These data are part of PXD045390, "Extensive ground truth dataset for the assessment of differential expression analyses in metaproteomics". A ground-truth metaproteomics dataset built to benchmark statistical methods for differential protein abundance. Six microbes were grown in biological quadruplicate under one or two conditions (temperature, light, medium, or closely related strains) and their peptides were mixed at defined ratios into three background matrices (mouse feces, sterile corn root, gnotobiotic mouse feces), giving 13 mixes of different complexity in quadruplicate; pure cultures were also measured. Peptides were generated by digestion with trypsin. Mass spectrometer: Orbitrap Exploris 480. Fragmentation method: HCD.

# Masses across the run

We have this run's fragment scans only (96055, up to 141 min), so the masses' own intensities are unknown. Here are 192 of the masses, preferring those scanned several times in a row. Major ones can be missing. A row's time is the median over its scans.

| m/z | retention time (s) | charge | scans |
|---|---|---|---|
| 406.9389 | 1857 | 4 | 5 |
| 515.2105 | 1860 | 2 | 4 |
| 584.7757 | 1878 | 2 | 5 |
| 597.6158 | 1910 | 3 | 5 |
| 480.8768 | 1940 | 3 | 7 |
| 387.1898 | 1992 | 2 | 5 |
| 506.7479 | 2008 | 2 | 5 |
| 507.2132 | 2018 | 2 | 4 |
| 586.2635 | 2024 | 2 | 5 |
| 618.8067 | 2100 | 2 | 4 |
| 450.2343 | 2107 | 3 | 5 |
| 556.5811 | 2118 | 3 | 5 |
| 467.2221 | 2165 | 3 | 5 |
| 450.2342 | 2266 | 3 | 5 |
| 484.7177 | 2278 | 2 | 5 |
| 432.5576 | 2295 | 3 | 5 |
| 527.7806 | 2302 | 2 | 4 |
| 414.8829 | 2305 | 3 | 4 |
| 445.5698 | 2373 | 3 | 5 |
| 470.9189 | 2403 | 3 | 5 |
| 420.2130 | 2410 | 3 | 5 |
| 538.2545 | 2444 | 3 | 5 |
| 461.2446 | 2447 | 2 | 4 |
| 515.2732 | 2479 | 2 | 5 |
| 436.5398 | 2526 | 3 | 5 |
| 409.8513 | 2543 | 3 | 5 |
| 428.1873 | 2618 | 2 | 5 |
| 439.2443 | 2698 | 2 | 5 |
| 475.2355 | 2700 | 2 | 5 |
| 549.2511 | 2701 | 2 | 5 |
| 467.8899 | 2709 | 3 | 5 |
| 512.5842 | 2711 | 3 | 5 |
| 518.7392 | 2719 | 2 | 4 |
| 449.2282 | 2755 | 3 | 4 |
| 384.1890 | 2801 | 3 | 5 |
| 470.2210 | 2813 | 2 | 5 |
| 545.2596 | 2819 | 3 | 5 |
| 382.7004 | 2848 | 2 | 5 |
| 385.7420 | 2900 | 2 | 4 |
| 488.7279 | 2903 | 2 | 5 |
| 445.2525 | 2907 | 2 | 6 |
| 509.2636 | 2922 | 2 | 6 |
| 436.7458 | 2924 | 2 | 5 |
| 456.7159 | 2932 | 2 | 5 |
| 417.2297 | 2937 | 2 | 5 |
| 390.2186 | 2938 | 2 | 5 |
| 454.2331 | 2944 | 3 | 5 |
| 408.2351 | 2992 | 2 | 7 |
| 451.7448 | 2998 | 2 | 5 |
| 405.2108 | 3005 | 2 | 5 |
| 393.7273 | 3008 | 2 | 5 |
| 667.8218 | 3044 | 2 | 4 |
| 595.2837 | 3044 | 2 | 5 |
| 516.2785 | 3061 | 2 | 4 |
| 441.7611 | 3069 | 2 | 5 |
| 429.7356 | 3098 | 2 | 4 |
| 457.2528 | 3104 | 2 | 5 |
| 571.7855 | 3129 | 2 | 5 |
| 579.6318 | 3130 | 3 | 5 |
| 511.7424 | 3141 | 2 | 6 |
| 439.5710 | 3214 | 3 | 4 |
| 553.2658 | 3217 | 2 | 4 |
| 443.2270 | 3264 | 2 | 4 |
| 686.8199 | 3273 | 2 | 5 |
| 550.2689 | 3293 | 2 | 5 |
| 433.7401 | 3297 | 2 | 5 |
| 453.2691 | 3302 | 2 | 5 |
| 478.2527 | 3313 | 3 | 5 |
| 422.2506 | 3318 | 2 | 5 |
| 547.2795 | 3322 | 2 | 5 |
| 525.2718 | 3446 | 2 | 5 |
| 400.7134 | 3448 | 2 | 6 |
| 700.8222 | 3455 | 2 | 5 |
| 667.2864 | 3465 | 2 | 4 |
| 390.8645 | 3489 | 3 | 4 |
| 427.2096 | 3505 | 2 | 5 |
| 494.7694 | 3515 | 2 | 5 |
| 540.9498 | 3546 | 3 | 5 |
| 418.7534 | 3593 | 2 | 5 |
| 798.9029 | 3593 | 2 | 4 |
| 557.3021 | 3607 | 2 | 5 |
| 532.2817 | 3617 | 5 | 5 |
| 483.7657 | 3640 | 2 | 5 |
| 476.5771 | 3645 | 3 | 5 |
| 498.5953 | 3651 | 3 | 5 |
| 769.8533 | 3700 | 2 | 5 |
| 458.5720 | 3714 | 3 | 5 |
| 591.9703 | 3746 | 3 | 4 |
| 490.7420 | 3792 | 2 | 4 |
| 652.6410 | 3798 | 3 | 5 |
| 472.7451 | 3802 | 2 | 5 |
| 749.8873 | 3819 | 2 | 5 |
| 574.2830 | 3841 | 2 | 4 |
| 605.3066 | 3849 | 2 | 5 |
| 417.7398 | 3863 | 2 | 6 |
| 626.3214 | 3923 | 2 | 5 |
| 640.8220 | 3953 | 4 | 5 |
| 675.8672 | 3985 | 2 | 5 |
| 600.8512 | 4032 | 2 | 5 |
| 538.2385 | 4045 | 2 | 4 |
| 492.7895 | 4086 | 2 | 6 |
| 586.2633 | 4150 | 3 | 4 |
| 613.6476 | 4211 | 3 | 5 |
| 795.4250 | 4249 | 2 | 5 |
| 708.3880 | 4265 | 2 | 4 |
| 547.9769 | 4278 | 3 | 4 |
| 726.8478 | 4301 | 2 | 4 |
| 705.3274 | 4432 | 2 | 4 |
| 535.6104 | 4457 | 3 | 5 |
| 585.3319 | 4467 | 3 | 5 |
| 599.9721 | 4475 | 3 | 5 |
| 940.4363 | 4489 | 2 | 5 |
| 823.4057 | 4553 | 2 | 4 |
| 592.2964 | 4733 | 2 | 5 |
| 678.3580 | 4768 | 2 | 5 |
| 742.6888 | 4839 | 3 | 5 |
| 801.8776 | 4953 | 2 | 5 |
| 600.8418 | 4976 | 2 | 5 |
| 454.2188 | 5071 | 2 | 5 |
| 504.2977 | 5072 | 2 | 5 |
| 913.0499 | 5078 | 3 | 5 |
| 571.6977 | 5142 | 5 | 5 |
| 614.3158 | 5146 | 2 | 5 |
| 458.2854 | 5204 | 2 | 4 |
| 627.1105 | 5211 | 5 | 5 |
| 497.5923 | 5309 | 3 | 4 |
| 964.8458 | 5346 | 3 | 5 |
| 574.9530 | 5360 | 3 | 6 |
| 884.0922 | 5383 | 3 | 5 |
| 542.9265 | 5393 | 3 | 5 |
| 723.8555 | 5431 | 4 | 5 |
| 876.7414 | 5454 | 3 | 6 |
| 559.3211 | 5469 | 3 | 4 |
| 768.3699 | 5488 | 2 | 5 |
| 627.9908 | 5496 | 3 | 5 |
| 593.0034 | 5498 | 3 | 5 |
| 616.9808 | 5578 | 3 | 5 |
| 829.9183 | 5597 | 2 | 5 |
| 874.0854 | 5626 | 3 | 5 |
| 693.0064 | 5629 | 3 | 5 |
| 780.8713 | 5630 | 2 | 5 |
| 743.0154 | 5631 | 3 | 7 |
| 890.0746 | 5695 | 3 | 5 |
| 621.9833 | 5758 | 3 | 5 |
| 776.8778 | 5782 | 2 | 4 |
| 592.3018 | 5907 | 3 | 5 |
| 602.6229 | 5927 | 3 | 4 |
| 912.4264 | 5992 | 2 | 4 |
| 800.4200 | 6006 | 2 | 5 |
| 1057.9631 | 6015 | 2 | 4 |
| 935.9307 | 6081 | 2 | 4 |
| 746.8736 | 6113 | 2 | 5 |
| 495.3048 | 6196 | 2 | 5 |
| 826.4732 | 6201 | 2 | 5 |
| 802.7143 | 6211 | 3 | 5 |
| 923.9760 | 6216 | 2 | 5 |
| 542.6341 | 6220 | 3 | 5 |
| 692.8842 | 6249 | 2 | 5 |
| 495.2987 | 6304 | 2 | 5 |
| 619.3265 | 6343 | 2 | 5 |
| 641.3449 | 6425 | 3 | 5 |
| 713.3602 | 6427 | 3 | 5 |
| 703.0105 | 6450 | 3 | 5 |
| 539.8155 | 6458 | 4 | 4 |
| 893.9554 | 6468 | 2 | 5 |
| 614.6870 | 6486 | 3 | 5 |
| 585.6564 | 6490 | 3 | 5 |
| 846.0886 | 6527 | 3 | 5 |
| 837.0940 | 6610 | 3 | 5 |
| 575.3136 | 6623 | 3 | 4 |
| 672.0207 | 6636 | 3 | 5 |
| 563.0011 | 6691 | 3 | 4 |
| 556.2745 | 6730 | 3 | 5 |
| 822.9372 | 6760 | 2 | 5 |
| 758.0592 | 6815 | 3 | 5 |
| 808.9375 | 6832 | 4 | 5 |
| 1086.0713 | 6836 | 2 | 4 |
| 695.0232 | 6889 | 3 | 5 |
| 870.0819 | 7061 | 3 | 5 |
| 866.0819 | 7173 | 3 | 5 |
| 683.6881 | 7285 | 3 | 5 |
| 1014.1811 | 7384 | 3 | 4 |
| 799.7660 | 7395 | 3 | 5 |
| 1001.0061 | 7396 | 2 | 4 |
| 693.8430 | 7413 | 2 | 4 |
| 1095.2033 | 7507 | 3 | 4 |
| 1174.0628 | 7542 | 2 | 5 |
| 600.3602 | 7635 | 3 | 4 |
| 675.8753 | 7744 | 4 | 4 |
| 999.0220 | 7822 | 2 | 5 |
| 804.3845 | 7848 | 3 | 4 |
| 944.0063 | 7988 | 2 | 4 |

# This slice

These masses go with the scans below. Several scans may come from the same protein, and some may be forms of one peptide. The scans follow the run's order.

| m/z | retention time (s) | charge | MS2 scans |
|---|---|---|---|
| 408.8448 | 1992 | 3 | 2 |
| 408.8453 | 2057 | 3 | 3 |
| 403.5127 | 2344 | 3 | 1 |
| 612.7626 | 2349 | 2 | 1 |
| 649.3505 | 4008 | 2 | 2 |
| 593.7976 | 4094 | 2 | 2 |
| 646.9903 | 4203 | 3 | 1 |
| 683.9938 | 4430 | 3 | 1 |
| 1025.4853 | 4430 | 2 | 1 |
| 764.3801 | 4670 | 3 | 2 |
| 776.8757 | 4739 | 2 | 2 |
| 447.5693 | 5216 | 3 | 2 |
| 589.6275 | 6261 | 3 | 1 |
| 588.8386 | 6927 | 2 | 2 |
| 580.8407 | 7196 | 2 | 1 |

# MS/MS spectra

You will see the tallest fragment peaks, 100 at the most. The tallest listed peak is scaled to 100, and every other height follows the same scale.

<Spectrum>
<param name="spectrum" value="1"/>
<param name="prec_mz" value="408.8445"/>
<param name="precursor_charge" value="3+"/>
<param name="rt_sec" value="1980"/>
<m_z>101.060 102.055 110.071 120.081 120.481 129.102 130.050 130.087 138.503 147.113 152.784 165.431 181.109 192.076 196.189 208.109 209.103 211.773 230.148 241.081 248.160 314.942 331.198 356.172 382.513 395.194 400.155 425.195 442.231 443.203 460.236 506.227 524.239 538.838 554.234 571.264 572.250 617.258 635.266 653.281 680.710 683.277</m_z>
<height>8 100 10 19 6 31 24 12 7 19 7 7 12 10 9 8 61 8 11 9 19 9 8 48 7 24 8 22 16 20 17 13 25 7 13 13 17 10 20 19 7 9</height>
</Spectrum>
Peptide: AHFSEEEM[Oxidation]TK (99%)
Marked peaks: 147.113 (y1+), 248.160 (y2+), 395.194 (y3+), 524.239 (y4+), 653.281 (y5+), 209.103 (b2+), 356.172 (b3+), 443.203 (b4+), 572.250 (b5+), 129.102 (y1-H2O+), 130.087 (y1-NH3+), 230.148 (y2-H2O+), 331.198 (y3-CH4SO+), 460.236 (y4-CH4SO+), 506.227 (y4-H2O+), 635.266 (y5-H2O+), 425.195 (b4-H2O+), 554.234 (b5-H2O+), 683.277 (b6-H2O+), 181.109 (a2+), 102.055 (imm E), 110.071 (imm H), 120.081 (imm F)

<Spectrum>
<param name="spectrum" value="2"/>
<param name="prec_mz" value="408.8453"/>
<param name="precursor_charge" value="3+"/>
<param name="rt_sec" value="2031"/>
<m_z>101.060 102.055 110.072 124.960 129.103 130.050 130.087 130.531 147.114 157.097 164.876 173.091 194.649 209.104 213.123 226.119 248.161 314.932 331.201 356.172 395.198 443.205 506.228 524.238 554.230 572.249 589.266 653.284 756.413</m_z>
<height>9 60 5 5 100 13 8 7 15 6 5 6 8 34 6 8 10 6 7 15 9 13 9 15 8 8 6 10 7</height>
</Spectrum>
Same precursor as scan 1. The peaks in common include that scan's b3+, b4+, b5+, y1+, y2+, y3+, y4+ and y5+.
Peptide: AHFSEEEM[Oxidation]TK (99%)
Marked peaks: 147.114 (y1+), 248.161 (y2+), 395.198 (y3+), 524.238 (y4+), 653.284 (y5+), 209.104 (b2+), 356.172 (b3+), 443.205 (b4+), 572.249 (b5+), 129.103 (y1-H2O+), 130.087 (y1-NH3+), 331.201 (y3-CH4SO+), 506.228 (y4-H2O+), 102.055 (imm E), 110.072 (imm H)

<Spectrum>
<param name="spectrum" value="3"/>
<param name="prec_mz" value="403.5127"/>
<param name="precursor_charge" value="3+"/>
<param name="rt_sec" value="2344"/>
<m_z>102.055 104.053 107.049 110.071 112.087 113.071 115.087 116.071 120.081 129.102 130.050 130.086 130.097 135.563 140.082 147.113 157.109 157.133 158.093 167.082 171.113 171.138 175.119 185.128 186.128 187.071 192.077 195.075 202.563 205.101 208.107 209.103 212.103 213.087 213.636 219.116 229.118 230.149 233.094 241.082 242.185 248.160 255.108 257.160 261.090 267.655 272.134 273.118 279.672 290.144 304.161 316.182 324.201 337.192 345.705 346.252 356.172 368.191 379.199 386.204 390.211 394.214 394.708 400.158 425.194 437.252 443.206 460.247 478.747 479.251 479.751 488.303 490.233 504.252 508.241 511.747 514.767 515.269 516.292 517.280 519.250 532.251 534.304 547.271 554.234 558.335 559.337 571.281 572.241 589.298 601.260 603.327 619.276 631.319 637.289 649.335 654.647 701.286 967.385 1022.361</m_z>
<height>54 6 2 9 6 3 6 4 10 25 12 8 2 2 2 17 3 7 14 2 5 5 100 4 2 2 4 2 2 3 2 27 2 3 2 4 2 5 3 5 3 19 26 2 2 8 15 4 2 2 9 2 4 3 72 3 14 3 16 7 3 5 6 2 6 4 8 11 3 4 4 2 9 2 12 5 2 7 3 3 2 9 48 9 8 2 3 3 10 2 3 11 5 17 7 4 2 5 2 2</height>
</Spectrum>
Compared with scan 1, this peptide measures about 16.00 Da lighter. Shared peaks include scan 1's b2+, b3+, b4+, b5+, y1+ and y2+. Moved by the same mass: scan 1's y3+ to 379.199, y4+ to 508.241, y5+ to 637.289.
Peptide: AHFSEEEMTK (99%)
Marked peaks: 147.113 (y1+), 248.160 (y2+), 379.199 (y3+), 508.241 (y4+), 637.289 (y5+), 209.103 (b2+), 356.172 (b3+), 443.206 (b4+), 572.241 (b5+), 701.286 (b6+), 129.102 (y1-H2O+), 130.086 (y1-NH3+), 230.149 (y2-H2O+), 116.071 (y2-NH3++), 490.233 (y4-H2O+), 619.276 (y5-H2O+), 425.194 (b4-H2O+), 554.234 (b5-H2O+), 102.055 (imm E), 104.053 (imm M), 110.071 (imm H), 120.081 (imm F)

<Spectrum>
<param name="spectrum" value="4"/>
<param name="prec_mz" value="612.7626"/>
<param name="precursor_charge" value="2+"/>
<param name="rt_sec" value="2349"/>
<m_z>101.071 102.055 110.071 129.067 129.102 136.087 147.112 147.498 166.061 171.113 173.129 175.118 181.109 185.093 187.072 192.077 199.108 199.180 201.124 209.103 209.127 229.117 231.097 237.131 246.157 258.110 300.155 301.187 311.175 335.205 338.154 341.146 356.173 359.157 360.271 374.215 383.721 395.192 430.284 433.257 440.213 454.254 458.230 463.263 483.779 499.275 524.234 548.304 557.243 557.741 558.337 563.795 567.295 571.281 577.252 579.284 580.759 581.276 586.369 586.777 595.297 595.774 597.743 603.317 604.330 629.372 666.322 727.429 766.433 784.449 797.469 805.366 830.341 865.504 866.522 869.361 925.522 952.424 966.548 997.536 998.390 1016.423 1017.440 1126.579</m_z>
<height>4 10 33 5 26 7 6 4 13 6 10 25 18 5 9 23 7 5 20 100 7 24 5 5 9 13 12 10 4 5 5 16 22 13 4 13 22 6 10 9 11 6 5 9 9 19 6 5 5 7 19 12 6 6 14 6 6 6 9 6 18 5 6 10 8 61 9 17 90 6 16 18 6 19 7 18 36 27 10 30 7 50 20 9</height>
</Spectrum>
The same neutral mass as scan 1, at another charge, but 6 min later. Shared peaks include scan 1's b2+, b3+, y1+, y3+ and y4+.
Peptide: AHFSEEEM[Oxidation]TK (99%)
Marked peaks: 147.112 (y1+), 395.192 (y3+), 524.234 (y4+), 869.361 (y7+), 1016.423 (y8+), 577.252 (y9++), 209.103 (b2+), 356.173 (b3+), 830.341 (b7+), 129.102 (y1-H2O+), 952.424 (y8-CH4SO+), 181.109 (a2+), 102.055 (imm E), 110.071 (imm H)
Likely also present: AGETVHAQALAR (2+), giving 129.067 (b2+), 175.118 (y1+), 246.157 (y2+), 258.110 (b3+), 359.157 (b4+), 558.337 (y5+), 629.372 (y6+), 666.322 (b7+), 766.433 (y7+), 865.504 (y8+), 966.548 (y9+)

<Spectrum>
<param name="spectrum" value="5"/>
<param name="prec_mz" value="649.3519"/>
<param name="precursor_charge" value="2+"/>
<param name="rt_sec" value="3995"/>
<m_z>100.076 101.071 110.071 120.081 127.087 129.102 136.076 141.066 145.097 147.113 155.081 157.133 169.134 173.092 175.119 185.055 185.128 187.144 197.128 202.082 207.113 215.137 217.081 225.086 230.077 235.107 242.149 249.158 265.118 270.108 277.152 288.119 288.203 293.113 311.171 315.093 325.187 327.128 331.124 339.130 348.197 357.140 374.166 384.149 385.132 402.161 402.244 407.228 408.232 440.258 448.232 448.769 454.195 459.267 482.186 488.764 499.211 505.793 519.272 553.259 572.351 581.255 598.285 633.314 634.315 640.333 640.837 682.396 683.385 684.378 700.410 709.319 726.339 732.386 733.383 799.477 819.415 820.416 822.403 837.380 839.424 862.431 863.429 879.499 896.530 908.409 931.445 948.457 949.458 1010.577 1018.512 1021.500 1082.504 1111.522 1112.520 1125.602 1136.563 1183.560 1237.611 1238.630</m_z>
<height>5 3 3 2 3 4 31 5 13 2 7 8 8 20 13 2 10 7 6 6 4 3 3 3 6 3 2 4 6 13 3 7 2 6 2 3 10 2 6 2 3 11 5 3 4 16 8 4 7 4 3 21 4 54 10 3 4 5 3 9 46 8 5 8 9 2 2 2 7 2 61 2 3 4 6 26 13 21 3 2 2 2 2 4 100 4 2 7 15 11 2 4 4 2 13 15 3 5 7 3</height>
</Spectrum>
Peptide: ATDNPVQLGGGIR (90%)
Marked peaks: 175.119 (y1+), 288.203 (y2+), 402.244 (y4+), 459.267 (y5+), 572.351 (y6+), 700.410 (y7+), 799.477 (y8+), 896.530 (y9+), 448.769 (y9++), 1010.577 (y10+), 505.793 (y10++), 1125.602 (y11+), 173.092 (b2+), 288.119 (b3+), 402.161 (b4+), 499.211 (b5+), 598.285 (b6+), 726.339 (b7+), 839.424 (b8+), 683.385 (y7-NH3+), 879.499 (y9-NH3+), 440.258 (y9-NH3++), 155.081 (b2-H2O+), 270.108 (b3-H2O+), 384.149 (b4-H2O+), 385.132 (b4-NH3+), 482.186 (b5-NH3+), 581.255 (b6-NH3+), 709.319 (b7-NH3+), 822.403 (b8-NH3+), 145.097 (a2+), 374.166 (a4+), 640.837 (parent-NH3++), 169.134 (int. PV-CO), 197.128 (int. PV), 202.082 (int. DN-CO), 217.081 (int. TD), 230.077 (int. DN), 242.149 (int. QL), 311.171 (int. NPV), 325.187 (int. PVQ), 327.128 (int. DNP), 331.124 (int. TDN), 101.071 (imm Q)

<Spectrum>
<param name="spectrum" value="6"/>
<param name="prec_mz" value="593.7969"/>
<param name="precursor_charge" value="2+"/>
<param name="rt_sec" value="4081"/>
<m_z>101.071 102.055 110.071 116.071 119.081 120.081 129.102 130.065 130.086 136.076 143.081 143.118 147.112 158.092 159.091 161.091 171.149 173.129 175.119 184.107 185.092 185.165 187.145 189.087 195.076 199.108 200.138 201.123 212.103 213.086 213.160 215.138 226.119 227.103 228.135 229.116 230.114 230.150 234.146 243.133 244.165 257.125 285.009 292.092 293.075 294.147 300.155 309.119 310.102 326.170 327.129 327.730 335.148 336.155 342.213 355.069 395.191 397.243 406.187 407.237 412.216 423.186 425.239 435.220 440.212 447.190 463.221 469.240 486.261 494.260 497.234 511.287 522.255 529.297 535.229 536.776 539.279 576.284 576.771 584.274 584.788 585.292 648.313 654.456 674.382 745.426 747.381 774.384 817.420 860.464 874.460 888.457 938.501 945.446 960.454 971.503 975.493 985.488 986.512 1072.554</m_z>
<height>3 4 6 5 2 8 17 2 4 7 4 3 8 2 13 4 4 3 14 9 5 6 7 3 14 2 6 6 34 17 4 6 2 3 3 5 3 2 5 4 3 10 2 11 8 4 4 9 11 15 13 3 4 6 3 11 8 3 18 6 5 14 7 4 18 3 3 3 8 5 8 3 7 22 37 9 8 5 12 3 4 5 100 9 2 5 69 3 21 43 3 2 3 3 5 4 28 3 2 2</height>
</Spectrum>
Peptide: NPDLVIEAC[Carbamidomethyl]R (99%)
Marked peaks: 175.119 (y1+), 335.148 (y2+), 406.187 (y3+), 535.229 (y4+), 648.313 (y5+), 747.381 (y6+), 860.464 (y7+), 975.493 (y8+), 1072.554 (y9+), 536.776 (y9++), 212.103 (b2+), 327.129 (b3+), 440.212 (b4+), 539.279 (b5+), 158.092 (y1-NH3+), 195.076 (b2-NH3+), 309.119 (b3-H2O+), 310.102 (b3-NH3+), 423.186 (b4-NH3+), 522.255 (b5-NH3+), 184.107 (a2+), 412.216 (a4+), 511.287 (a5+), 584.788 (parent-H2O++), 185.092 (int. PD-CO), 185.165 (int. LV-CO), 201.123 (int. DL-CO), 213.086 (int. PD), 213.160 (int. LV), 215.138 (int. IE-CO), 229.116 (int. DL), 243.133 (int. IE), 326.170 (int. PDL), 425.239 (int. PDLV), 102.055 (imm E), 585.292 (parent-H2O++ iso1)

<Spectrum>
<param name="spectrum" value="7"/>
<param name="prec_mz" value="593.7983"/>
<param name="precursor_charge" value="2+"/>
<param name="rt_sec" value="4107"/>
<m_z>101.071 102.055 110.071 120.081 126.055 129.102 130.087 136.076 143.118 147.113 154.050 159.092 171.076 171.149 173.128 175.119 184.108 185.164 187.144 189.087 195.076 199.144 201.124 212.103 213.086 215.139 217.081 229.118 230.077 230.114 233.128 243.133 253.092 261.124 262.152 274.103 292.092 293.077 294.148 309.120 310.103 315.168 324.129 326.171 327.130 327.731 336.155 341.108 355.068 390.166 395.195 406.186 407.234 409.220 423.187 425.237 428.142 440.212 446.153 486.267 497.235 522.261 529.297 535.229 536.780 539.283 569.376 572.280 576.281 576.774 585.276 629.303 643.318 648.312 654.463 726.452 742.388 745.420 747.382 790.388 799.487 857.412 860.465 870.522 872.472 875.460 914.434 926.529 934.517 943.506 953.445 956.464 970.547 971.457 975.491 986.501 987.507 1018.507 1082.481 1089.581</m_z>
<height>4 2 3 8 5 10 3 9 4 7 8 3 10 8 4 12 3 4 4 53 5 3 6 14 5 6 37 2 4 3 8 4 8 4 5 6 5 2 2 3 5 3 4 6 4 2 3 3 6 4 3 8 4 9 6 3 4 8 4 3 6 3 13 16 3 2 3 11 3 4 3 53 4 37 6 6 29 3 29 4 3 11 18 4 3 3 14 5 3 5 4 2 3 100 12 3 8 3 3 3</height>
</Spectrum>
The same precursor as scan 6 and at about the same time. Shared peaks include that scan's y1+, y3+, y4+, y5+, y6+, y7+, y8+ and y9++.
Peptide: NPDLVIEAC[Carbamidomethyl]R (99%)
Marked peaks: 175.119 (y1+), 406.186 (y3+), 535.229 (y4+), 648.312 (y5+), 747.382 (y6+), 860.465 (y7+), 975.491 (y8+), 536.780 (y9++), 212.103 (b2+), 327.130 (b3+), 440.212 (b4+), 539.283 (b5+), 195.076 (b2-NH3+), 309.120 (b3-H2O+), 310.103 (b3-NH3+), 423.187 (b4-NH3+), 184.108 (a2+), 326.171 (int. PDL), 425.237 (int. PDLV), 102.055 (imm E)
Likely also present: SEGGDLGYFSR (2+), giving 217.081 (b2+), 262.152 (y2+), 274.103 (b3+), 409.220 (y3+), 446.153 (b5+), 572.280 (y4+), 629.303 (y5+), 742.388 (y6+), 857.412 (y7+), 914.434 (y8+), 971.457 (y9+)

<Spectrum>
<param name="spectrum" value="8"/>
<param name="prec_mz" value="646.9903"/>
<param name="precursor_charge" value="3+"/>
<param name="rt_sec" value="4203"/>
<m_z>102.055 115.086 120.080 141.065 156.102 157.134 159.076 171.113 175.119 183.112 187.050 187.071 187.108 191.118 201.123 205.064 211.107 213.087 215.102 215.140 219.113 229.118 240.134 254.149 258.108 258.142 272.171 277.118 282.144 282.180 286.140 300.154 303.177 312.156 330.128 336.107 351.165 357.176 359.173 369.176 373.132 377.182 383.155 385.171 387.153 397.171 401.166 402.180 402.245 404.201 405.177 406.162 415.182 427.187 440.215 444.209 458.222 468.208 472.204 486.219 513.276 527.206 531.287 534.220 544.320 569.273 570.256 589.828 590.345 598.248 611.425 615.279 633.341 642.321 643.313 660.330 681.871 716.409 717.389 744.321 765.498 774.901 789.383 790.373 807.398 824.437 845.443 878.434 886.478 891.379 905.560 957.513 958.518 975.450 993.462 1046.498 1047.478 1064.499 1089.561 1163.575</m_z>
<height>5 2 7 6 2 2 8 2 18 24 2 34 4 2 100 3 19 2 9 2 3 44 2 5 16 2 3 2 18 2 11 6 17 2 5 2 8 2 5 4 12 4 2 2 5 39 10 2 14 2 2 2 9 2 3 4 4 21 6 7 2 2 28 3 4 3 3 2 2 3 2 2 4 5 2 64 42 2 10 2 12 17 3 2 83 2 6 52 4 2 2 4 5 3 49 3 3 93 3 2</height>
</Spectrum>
Peptide: no reliable match
Several fragments fit a peptide of similar m/z: EVADAFEEVQR (2+), giving 175.119 (y1+), 229.118 (b2+), 300.154 (b3+), 303.177 (y2+), 402.245 (y3+), 415.182 (b4+), 486.219 (b5+), 531.287 (y4+), 660.330 (y5+), 807.398 (y6+), 878.434 (y7+), 891.379 (b8+), 993.462 (y8+), 1064.499 (y9+), 1163.575 (y10+)

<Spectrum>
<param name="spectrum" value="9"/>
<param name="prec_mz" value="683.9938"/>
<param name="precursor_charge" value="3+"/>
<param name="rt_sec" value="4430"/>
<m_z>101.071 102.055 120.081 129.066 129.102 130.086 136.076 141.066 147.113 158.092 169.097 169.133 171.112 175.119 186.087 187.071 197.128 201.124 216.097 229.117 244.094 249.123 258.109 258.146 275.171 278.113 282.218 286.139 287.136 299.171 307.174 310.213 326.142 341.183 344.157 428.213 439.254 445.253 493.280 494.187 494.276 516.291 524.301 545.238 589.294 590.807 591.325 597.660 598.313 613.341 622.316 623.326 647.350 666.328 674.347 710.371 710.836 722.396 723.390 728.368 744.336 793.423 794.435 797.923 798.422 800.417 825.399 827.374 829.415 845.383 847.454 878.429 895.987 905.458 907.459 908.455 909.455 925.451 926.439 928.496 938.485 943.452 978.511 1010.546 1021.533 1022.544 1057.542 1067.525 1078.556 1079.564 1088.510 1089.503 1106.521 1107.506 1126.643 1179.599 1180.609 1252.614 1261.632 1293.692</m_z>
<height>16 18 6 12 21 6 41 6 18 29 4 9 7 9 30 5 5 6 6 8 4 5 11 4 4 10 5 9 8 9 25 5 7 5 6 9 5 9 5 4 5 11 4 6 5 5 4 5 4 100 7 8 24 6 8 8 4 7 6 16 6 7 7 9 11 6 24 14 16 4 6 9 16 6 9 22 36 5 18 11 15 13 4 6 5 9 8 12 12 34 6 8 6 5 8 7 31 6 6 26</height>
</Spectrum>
Peptide: LGDMQQATVYNTDPAAQAR (99%)
Marked peaks: 175.119 (y1+), 445.253 (y4+), 516.291 (y5+), 613.341 (y6+), 307.174 (y6++), 728.368 (y7+), 829.415 (y8+), 943.452 (y9+), 1106.521 (y10+), 171.112 (b2+), 286.139 (b3+), 545.238 (b5+), 744.336 (b7+), 845.383 (b8+), 1107.506 (b10+), 158.092 (y1-NH3+), 925.451 (y9-H2O+), 1088.510 (y10-H2O+), 827.374 (b8-H2O+), 926.439 (b9-H2O+), 1089.503 (b10-H2O+), 258.146 (a3+), 494.187 (int. YNTD), 101.071 (imm Q), 136.076 (imm Y)
Likely also present: LGQEIDGETYLK (2+), giving 147.113 (y1+), 299.171 (b3+), 428.213 (b4+), 710.371 (y6+), 825.399 (y7+), 938.485 (y8+), 1067.525 (y9+)

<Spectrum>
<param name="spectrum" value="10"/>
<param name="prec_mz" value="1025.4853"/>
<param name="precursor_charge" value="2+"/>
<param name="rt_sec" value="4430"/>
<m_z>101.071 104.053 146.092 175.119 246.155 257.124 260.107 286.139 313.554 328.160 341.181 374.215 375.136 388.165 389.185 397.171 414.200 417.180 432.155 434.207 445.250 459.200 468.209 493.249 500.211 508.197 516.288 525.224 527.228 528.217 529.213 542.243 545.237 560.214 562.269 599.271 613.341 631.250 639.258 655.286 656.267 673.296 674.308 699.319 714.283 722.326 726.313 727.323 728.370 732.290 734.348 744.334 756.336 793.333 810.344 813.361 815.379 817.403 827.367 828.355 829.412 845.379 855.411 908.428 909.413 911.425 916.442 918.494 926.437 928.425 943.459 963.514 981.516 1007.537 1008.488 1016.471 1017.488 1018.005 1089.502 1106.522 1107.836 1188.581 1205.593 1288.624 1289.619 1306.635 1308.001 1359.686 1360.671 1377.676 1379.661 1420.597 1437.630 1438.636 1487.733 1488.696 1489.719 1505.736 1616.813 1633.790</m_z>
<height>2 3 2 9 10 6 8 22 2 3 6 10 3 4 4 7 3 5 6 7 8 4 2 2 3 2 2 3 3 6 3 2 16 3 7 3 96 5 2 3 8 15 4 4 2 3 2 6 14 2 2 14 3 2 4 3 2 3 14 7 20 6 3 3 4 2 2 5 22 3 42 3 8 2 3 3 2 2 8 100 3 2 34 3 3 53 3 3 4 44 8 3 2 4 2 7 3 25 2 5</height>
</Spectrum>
The same neutral mass as scan 9, at another charge and at about the same time. Recurring here: scan 9's y1+, y4+, y5+, y6+, y7+, y8+, y9+ and y10+.
Peptide: LGDMQQATVYNTDPAAQAR (99%)
Marked peaks: 175.119 (y1+), 246.155 (y2+), 374.215 (y3+), 445.250 (y4+), 516.288 (y5+), 613.341 (y6+), 728.370 (y7+), 829.412 (y8+), 943.459 (y9+), 1106.522 (y10+), 1205.593 (y11+), 1306.635 (y12+), 1377.676 (y13+), 1505.736 (y14+), 1633.790 (y15+), 817.403 (y15++), 286.139 (b3+), 417.180 (b4+), 545.237 (b5+), 673.296 (b6+), 744.334 (b7+), 845.379 (b8+), 1437.630 (b13+), 1288.624 (y12-H2O+), 1289.619 (y12-NH3+), 1487.733 (y14-H2O+), 1488.696 (y14-NH3+), 527.228 (b5-H2O+), 528.217 (b5-NH3+), 655.286 (b6-H2O+), 656.267 (b6-NH3+), 827.367 (b8-H2O+), 828.355 (b8-NH3+), 926.437 (b9-H2O+), 1089.502 (b10-H2O+), 1420.597 (b13-NH3+), 389.185 (a4+), 1016.471 (parent-H2O++), 257.124 (int. QQ), 260.107 (int. MQ), 328.160 (int. QQA), 375.136 (int. DMQ), 388.165 (int. MQQ), 432.155 (int. GDMQ), 459.200 (int. MQQA), 101.071 (imm Q), 104.053 (imm M), 1438.636 (b13+ iso1)

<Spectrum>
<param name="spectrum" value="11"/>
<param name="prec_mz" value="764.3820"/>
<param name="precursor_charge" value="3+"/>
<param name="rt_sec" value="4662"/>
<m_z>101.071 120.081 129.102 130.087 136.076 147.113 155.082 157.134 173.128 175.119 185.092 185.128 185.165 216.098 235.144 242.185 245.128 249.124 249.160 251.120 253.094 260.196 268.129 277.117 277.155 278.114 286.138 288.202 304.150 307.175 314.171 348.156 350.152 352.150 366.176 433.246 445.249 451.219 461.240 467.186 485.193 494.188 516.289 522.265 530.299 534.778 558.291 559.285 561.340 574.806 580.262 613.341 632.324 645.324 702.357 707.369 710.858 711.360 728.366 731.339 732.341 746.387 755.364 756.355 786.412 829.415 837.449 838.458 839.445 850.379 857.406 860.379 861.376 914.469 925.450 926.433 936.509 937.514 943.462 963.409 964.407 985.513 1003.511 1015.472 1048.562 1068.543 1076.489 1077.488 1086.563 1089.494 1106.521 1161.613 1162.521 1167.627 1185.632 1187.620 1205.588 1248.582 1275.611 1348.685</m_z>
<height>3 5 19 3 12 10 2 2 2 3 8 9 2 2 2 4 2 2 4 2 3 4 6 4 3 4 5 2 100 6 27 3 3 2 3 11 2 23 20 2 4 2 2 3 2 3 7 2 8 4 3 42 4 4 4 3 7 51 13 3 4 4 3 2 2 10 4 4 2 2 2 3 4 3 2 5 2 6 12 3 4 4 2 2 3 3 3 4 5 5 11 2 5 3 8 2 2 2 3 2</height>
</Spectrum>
Against scan 9, the neutral mass is about 241.16 Da heavier. The peaks in common include that scan's y4+, y5+, y6+, y6++, y7+, y8+, y9+ and y10+. Moved by the same mass: that scan's b5+ to 786.412 (b7+ here), b7+ to 985.513 (b9+ here), b8+ to 1086.563 (b10+ here), b10+ to 1348.685 (b12+ here).
Peptide: LKLGDMQQATVYNTDPAAQAR (99%)
Marked peaks: 175.119 (y1+), 445.249 (y4+), 516.289 (y5+), 613.341 (y6+), 307.175 (y6++), 728.366 (y7+), 829.415 (y8+), 943.462 (y9+), 1106.521 (y10+), 1205.588 (y11+), 242.185 (b2+), 786.412 (b7+), 914.469 (b8+), 985.513 (b9+), 1086.563 (b10+), 1185.632 (b11+), 1348.685 (b12+), 925.450 (y9-H2O+), 926.433 (y9-NH3+), 1089.494 (y10-NH3+), 1068.543 (b10-H2O+), 534.778 (b10-H2O++), 1167.627 (b11-H2O+), 286.138 (int. LGD), 494.188 (int. YNTD), 101.071 (imm Q), 136.076 (imm Y)

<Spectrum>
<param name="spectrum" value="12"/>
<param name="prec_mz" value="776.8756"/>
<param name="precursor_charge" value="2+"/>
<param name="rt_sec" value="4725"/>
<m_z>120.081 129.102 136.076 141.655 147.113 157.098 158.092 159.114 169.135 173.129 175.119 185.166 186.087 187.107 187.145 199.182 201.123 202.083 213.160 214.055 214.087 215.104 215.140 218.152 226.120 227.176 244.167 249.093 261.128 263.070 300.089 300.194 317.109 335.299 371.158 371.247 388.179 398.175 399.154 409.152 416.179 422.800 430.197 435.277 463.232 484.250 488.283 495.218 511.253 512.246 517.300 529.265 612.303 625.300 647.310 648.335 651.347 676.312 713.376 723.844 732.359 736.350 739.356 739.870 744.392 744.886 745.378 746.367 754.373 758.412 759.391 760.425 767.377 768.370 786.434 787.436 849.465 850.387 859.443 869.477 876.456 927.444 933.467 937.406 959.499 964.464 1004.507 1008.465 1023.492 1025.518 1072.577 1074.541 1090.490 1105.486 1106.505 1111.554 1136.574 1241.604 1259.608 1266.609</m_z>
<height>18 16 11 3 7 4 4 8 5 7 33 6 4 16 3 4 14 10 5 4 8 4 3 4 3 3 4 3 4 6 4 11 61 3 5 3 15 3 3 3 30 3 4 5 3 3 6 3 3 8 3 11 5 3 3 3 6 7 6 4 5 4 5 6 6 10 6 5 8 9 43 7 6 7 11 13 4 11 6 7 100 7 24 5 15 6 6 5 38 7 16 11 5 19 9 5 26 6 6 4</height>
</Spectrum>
Peptide: no confident match

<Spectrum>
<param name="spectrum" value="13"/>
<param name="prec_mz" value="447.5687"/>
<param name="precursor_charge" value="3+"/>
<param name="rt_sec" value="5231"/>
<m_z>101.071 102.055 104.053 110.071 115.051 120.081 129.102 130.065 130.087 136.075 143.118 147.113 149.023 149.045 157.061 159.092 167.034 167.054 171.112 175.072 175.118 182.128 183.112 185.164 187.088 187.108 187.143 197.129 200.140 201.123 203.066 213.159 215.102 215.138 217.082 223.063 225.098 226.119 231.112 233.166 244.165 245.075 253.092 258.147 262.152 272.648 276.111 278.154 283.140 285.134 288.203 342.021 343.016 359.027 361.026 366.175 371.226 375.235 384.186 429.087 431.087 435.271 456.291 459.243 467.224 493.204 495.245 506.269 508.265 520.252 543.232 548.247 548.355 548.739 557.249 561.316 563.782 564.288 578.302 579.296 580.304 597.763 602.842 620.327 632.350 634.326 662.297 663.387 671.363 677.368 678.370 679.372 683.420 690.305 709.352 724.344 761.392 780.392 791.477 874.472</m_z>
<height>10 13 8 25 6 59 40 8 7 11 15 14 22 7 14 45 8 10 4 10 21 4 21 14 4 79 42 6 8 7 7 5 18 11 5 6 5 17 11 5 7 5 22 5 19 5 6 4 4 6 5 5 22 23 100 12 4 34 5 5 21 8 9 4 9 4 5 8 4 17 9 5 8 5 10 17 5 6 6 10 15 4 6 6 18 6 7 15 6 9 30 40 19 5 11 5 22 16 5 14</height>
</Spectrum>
Peptide: TLDHIEAWLSR (99%)
Marked peaks: 175.118 (y1+), 262.152 (y2+), 375.235 (y3+), 561.316 (y4+), 632.350 (y5+), 761.392 (y6+), 874.472 (y7+), 506.269 (y8++), 563.782 (y9++), 620.327 (y10++), 215.138 (b2+), 467.224 (b4+), 580.304 (b5+), 709.352 (b6+), 780.392 (b7+), 272.648 (y4-NH3++), 197.129 (b2-H2O+), 187.143 (a2+), 366.175 (int. LDH), 102.055 (imm E), 110.071 (imm H), 159.092 (imm W), 564.288 (y9++ iso1)

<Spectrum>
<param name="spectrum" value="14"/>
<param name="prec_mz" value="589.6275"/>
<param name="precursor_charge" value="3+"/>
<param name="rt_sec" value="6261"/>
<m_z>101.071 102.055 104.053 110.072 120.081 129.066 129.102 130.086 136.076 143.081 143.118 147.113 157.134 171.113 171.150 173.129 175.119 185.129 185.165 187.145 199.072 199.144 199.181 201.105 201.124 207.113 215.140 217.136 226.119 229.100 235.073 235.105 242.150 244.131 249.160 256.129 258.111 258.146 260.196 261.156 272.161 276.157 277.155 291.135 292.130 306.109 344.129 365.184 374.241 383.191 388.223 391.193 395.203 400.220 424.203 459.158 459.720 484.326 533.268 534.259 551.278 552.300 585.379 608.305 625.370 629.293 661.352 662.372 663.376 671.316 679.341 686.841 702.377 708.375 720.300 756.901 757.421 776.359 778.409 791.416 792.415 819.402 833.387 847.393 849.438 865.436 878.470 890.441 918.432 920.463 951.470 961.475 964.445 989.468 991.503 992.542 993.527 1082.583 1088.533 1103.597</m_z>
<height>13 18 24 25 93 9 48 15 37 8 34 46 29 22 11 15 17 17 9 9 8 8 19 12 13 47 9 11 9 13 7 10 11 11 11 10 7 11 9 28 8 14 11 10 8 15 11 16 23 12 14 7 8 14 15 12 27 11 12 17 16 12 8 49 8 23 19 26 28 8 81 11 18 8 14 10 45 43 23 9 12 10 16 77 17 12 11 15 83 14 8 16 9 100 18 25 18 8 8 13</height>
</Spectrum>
Peptide: TVC[Carbamidomethyl]LNSATAAMEMVLR (90%)
Marked peaks: 175.119 (y1+), 778.409 (y6+), 849.438 (y7+), 920.463 (y8+), 201.124 (b2+), 847.393 (b8+), 918.432 (b9+), 989.468 (b10+), 173.129 (a2+), 819.402 (a8+), 890.441 (a9+), 961.475 (a10+), 102.055 (imm E), 104.053 (imm M)

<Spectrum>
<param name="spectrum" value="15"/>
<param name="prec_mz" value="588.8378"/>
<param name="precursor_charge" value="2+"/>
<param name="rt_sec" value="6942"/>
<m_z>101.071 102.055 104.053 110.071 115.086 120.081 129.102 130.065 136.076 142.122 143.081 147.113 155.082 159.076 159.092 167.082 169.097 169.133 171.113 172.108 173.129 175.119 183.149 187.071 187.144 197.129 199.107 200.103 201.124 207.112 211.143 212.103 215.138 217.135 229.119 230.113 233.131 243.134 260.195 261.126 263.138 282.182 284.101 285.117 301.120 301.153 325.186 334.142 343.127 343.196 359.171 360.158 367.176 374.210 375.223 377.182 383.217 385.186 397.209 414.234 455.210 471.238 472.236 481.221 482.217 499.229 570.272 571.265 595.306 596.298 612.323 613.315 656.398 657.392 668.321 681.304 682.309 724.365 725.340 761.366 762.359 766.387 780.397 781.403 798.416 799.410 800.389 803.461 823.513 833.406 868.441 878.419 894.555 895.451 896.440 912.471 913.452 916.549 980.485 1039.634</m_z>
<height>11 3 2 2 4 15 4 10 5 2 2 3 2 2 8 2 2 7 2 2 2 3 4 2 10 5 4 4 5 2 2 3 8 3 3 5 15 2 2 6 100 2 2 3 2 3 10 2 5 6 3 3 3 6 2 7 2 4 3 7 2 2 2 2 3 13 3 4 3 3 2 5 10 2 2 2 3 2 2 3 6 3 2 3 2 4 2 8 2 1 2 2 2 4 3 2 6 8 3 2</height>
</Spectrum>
Peptide: M[Oxidation]ILFPAIDLK (99%)
Marked peaks: 147.113 (y1+), 260.195 (y2+), 375.223 (y3+), 656.398 (y6+), 803.461 (y7+), 916.549 (y8+), 261.126 (b2+), 374.210 (b3+), 129.102 (y1-H2O+), 197.129 (b2-CH4SO+), 233.131 (a2+), 104.053 (imm M), 120.081 (imm F)
Likely also present: ITQAPTWNPF (2+), giving 215.138 (b2+), 263.138 (y2+), 343.196 (b3+), 377.182 (y3+), 414.234 (b4+), 761.366 (y6+), 798.416 (b7+)

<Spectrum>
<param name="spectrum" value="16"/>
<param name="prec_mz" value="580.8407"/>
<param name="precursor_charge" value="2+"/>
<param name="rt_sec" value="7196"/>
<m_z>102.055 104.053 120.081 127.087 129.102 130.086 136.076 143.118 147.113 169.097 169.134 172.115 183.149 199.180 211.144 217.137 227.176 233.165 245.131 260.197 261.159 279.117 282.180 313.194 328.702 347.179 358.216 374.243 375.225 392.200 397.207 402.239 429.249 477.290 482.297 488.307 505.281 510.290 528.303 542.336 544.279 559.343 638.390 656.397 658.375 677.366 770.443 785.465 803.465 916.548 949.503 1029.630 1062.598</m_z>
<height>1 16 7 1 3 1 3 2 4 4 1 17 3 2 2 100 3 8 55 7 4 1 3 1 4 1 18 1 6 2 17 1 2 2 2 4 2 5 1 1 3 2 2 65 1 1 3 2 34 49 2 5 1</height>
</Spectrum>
Against scan 15, this peptide measures about 15.99 Da lighter. The peaks in common include scan 15's y1+, y2+, y3+, y6+, y7+ and y8+. Moved by the same mass: that scan's b2+ to 245.131, b3+ to 358.216.
Peptide: MILFPAIDLK (99%)
Marked peaks: 147.113 (y1+), 260.197 (y2+), 375.225 (y3+), 488.307 (y4+), 559.343 (y5+), 656.397 (y6+), 328.702 (y6++), 803.465 (y7+), 402.239 (y7++), 916.548 (y8+), 1029.630 (y9+), 245.131 (b2+), 358.216 (b3+), 505.281 (b4+), 129.102 (y1-H2O+), 130.086 (y1-NH3+), 638.390 (y6-H2O+), 217.137 (a2+), 477.290 (a4+), 169.097 (int. PA), 199.180 (int. IL-CO), 227.176 (int. IL), 233.165 (int. LF-CO), 261.159 (int. LF), 282.180 (int. PAI), 374.243 (int. ILF), 397.207 (int. PAID), 429.249 (int. LFPA), 510.290 (int. PAIDL), 104.053 (imm M), 120.081 (imm F)

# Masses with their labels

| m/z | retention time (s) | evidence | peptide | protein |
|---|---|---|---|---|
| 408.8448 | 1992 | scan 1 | AHFSEEEM[Oxidation]TK | Carboxymuconolactone decarboxylase-like domain-containing protein (Q1MLT1) |
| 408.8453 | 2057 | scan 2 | AHFSEEEM[Oxidation]TK | Carboxymuconolactone decarboxylase-like domain-containing protein (Q1MLT1) |
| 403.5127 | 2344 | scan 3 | AHFSEEEMTK | Carboxymuconolactone decarboxylase-like domain-containing protein (Q1MLT1) |
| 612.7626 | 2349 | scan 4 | AHFSEEEM[Oxidation]TK | Carboxymuconolactone decarboxylase-like domain-containing protein (Q1MLT1) |
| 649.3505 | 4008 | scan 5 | ATDNPVQLGGGIR | hisA |
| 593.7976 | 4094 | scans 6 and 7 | NPDLVIEAC[Carbamidomethyl]R | hisA |
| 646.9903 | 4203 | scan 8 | not assigned | - |
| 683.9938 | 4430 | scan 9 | LGDMQQATVYNTDPAAQAR | hisA |
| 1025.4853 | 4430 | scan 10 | LGDMQQATVYNTDPAAQAR | hisA |
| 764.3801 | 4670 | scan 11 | LKLGDMQQATVYNTDPAAQAR | hisA |
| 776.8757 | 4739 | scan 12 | not assigned | - |
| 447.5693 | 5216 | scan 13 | TLDHIEAWLSR | hisA |
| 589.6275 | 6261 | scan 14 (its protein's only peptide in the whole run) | TVC[Carbamidomethyl]LNSATAAMEMVLR | Aminotransferase (A0A174HWW3) (rests on one peptide) |
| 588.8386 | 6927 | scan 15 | M[Oxidation]ILFPAIDLK | hisA |
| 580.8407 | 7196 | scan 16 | MILFPAIDLK | hisA |

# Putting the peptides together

- Scans 5, 6, 7, 9, 10, 11, 13, 15 and 16: 6 peptides of 1-(5-phosphoribosyl)-5-[(5-phosphoribosylamino)methylideneamino] imidazole-4-carboxamide isomerase (hisA, Q1MNC1, Rhizobium johnstonii). These scans cover residues 1-10, 17-37, 72-95 and 109-118 of its 248 residues.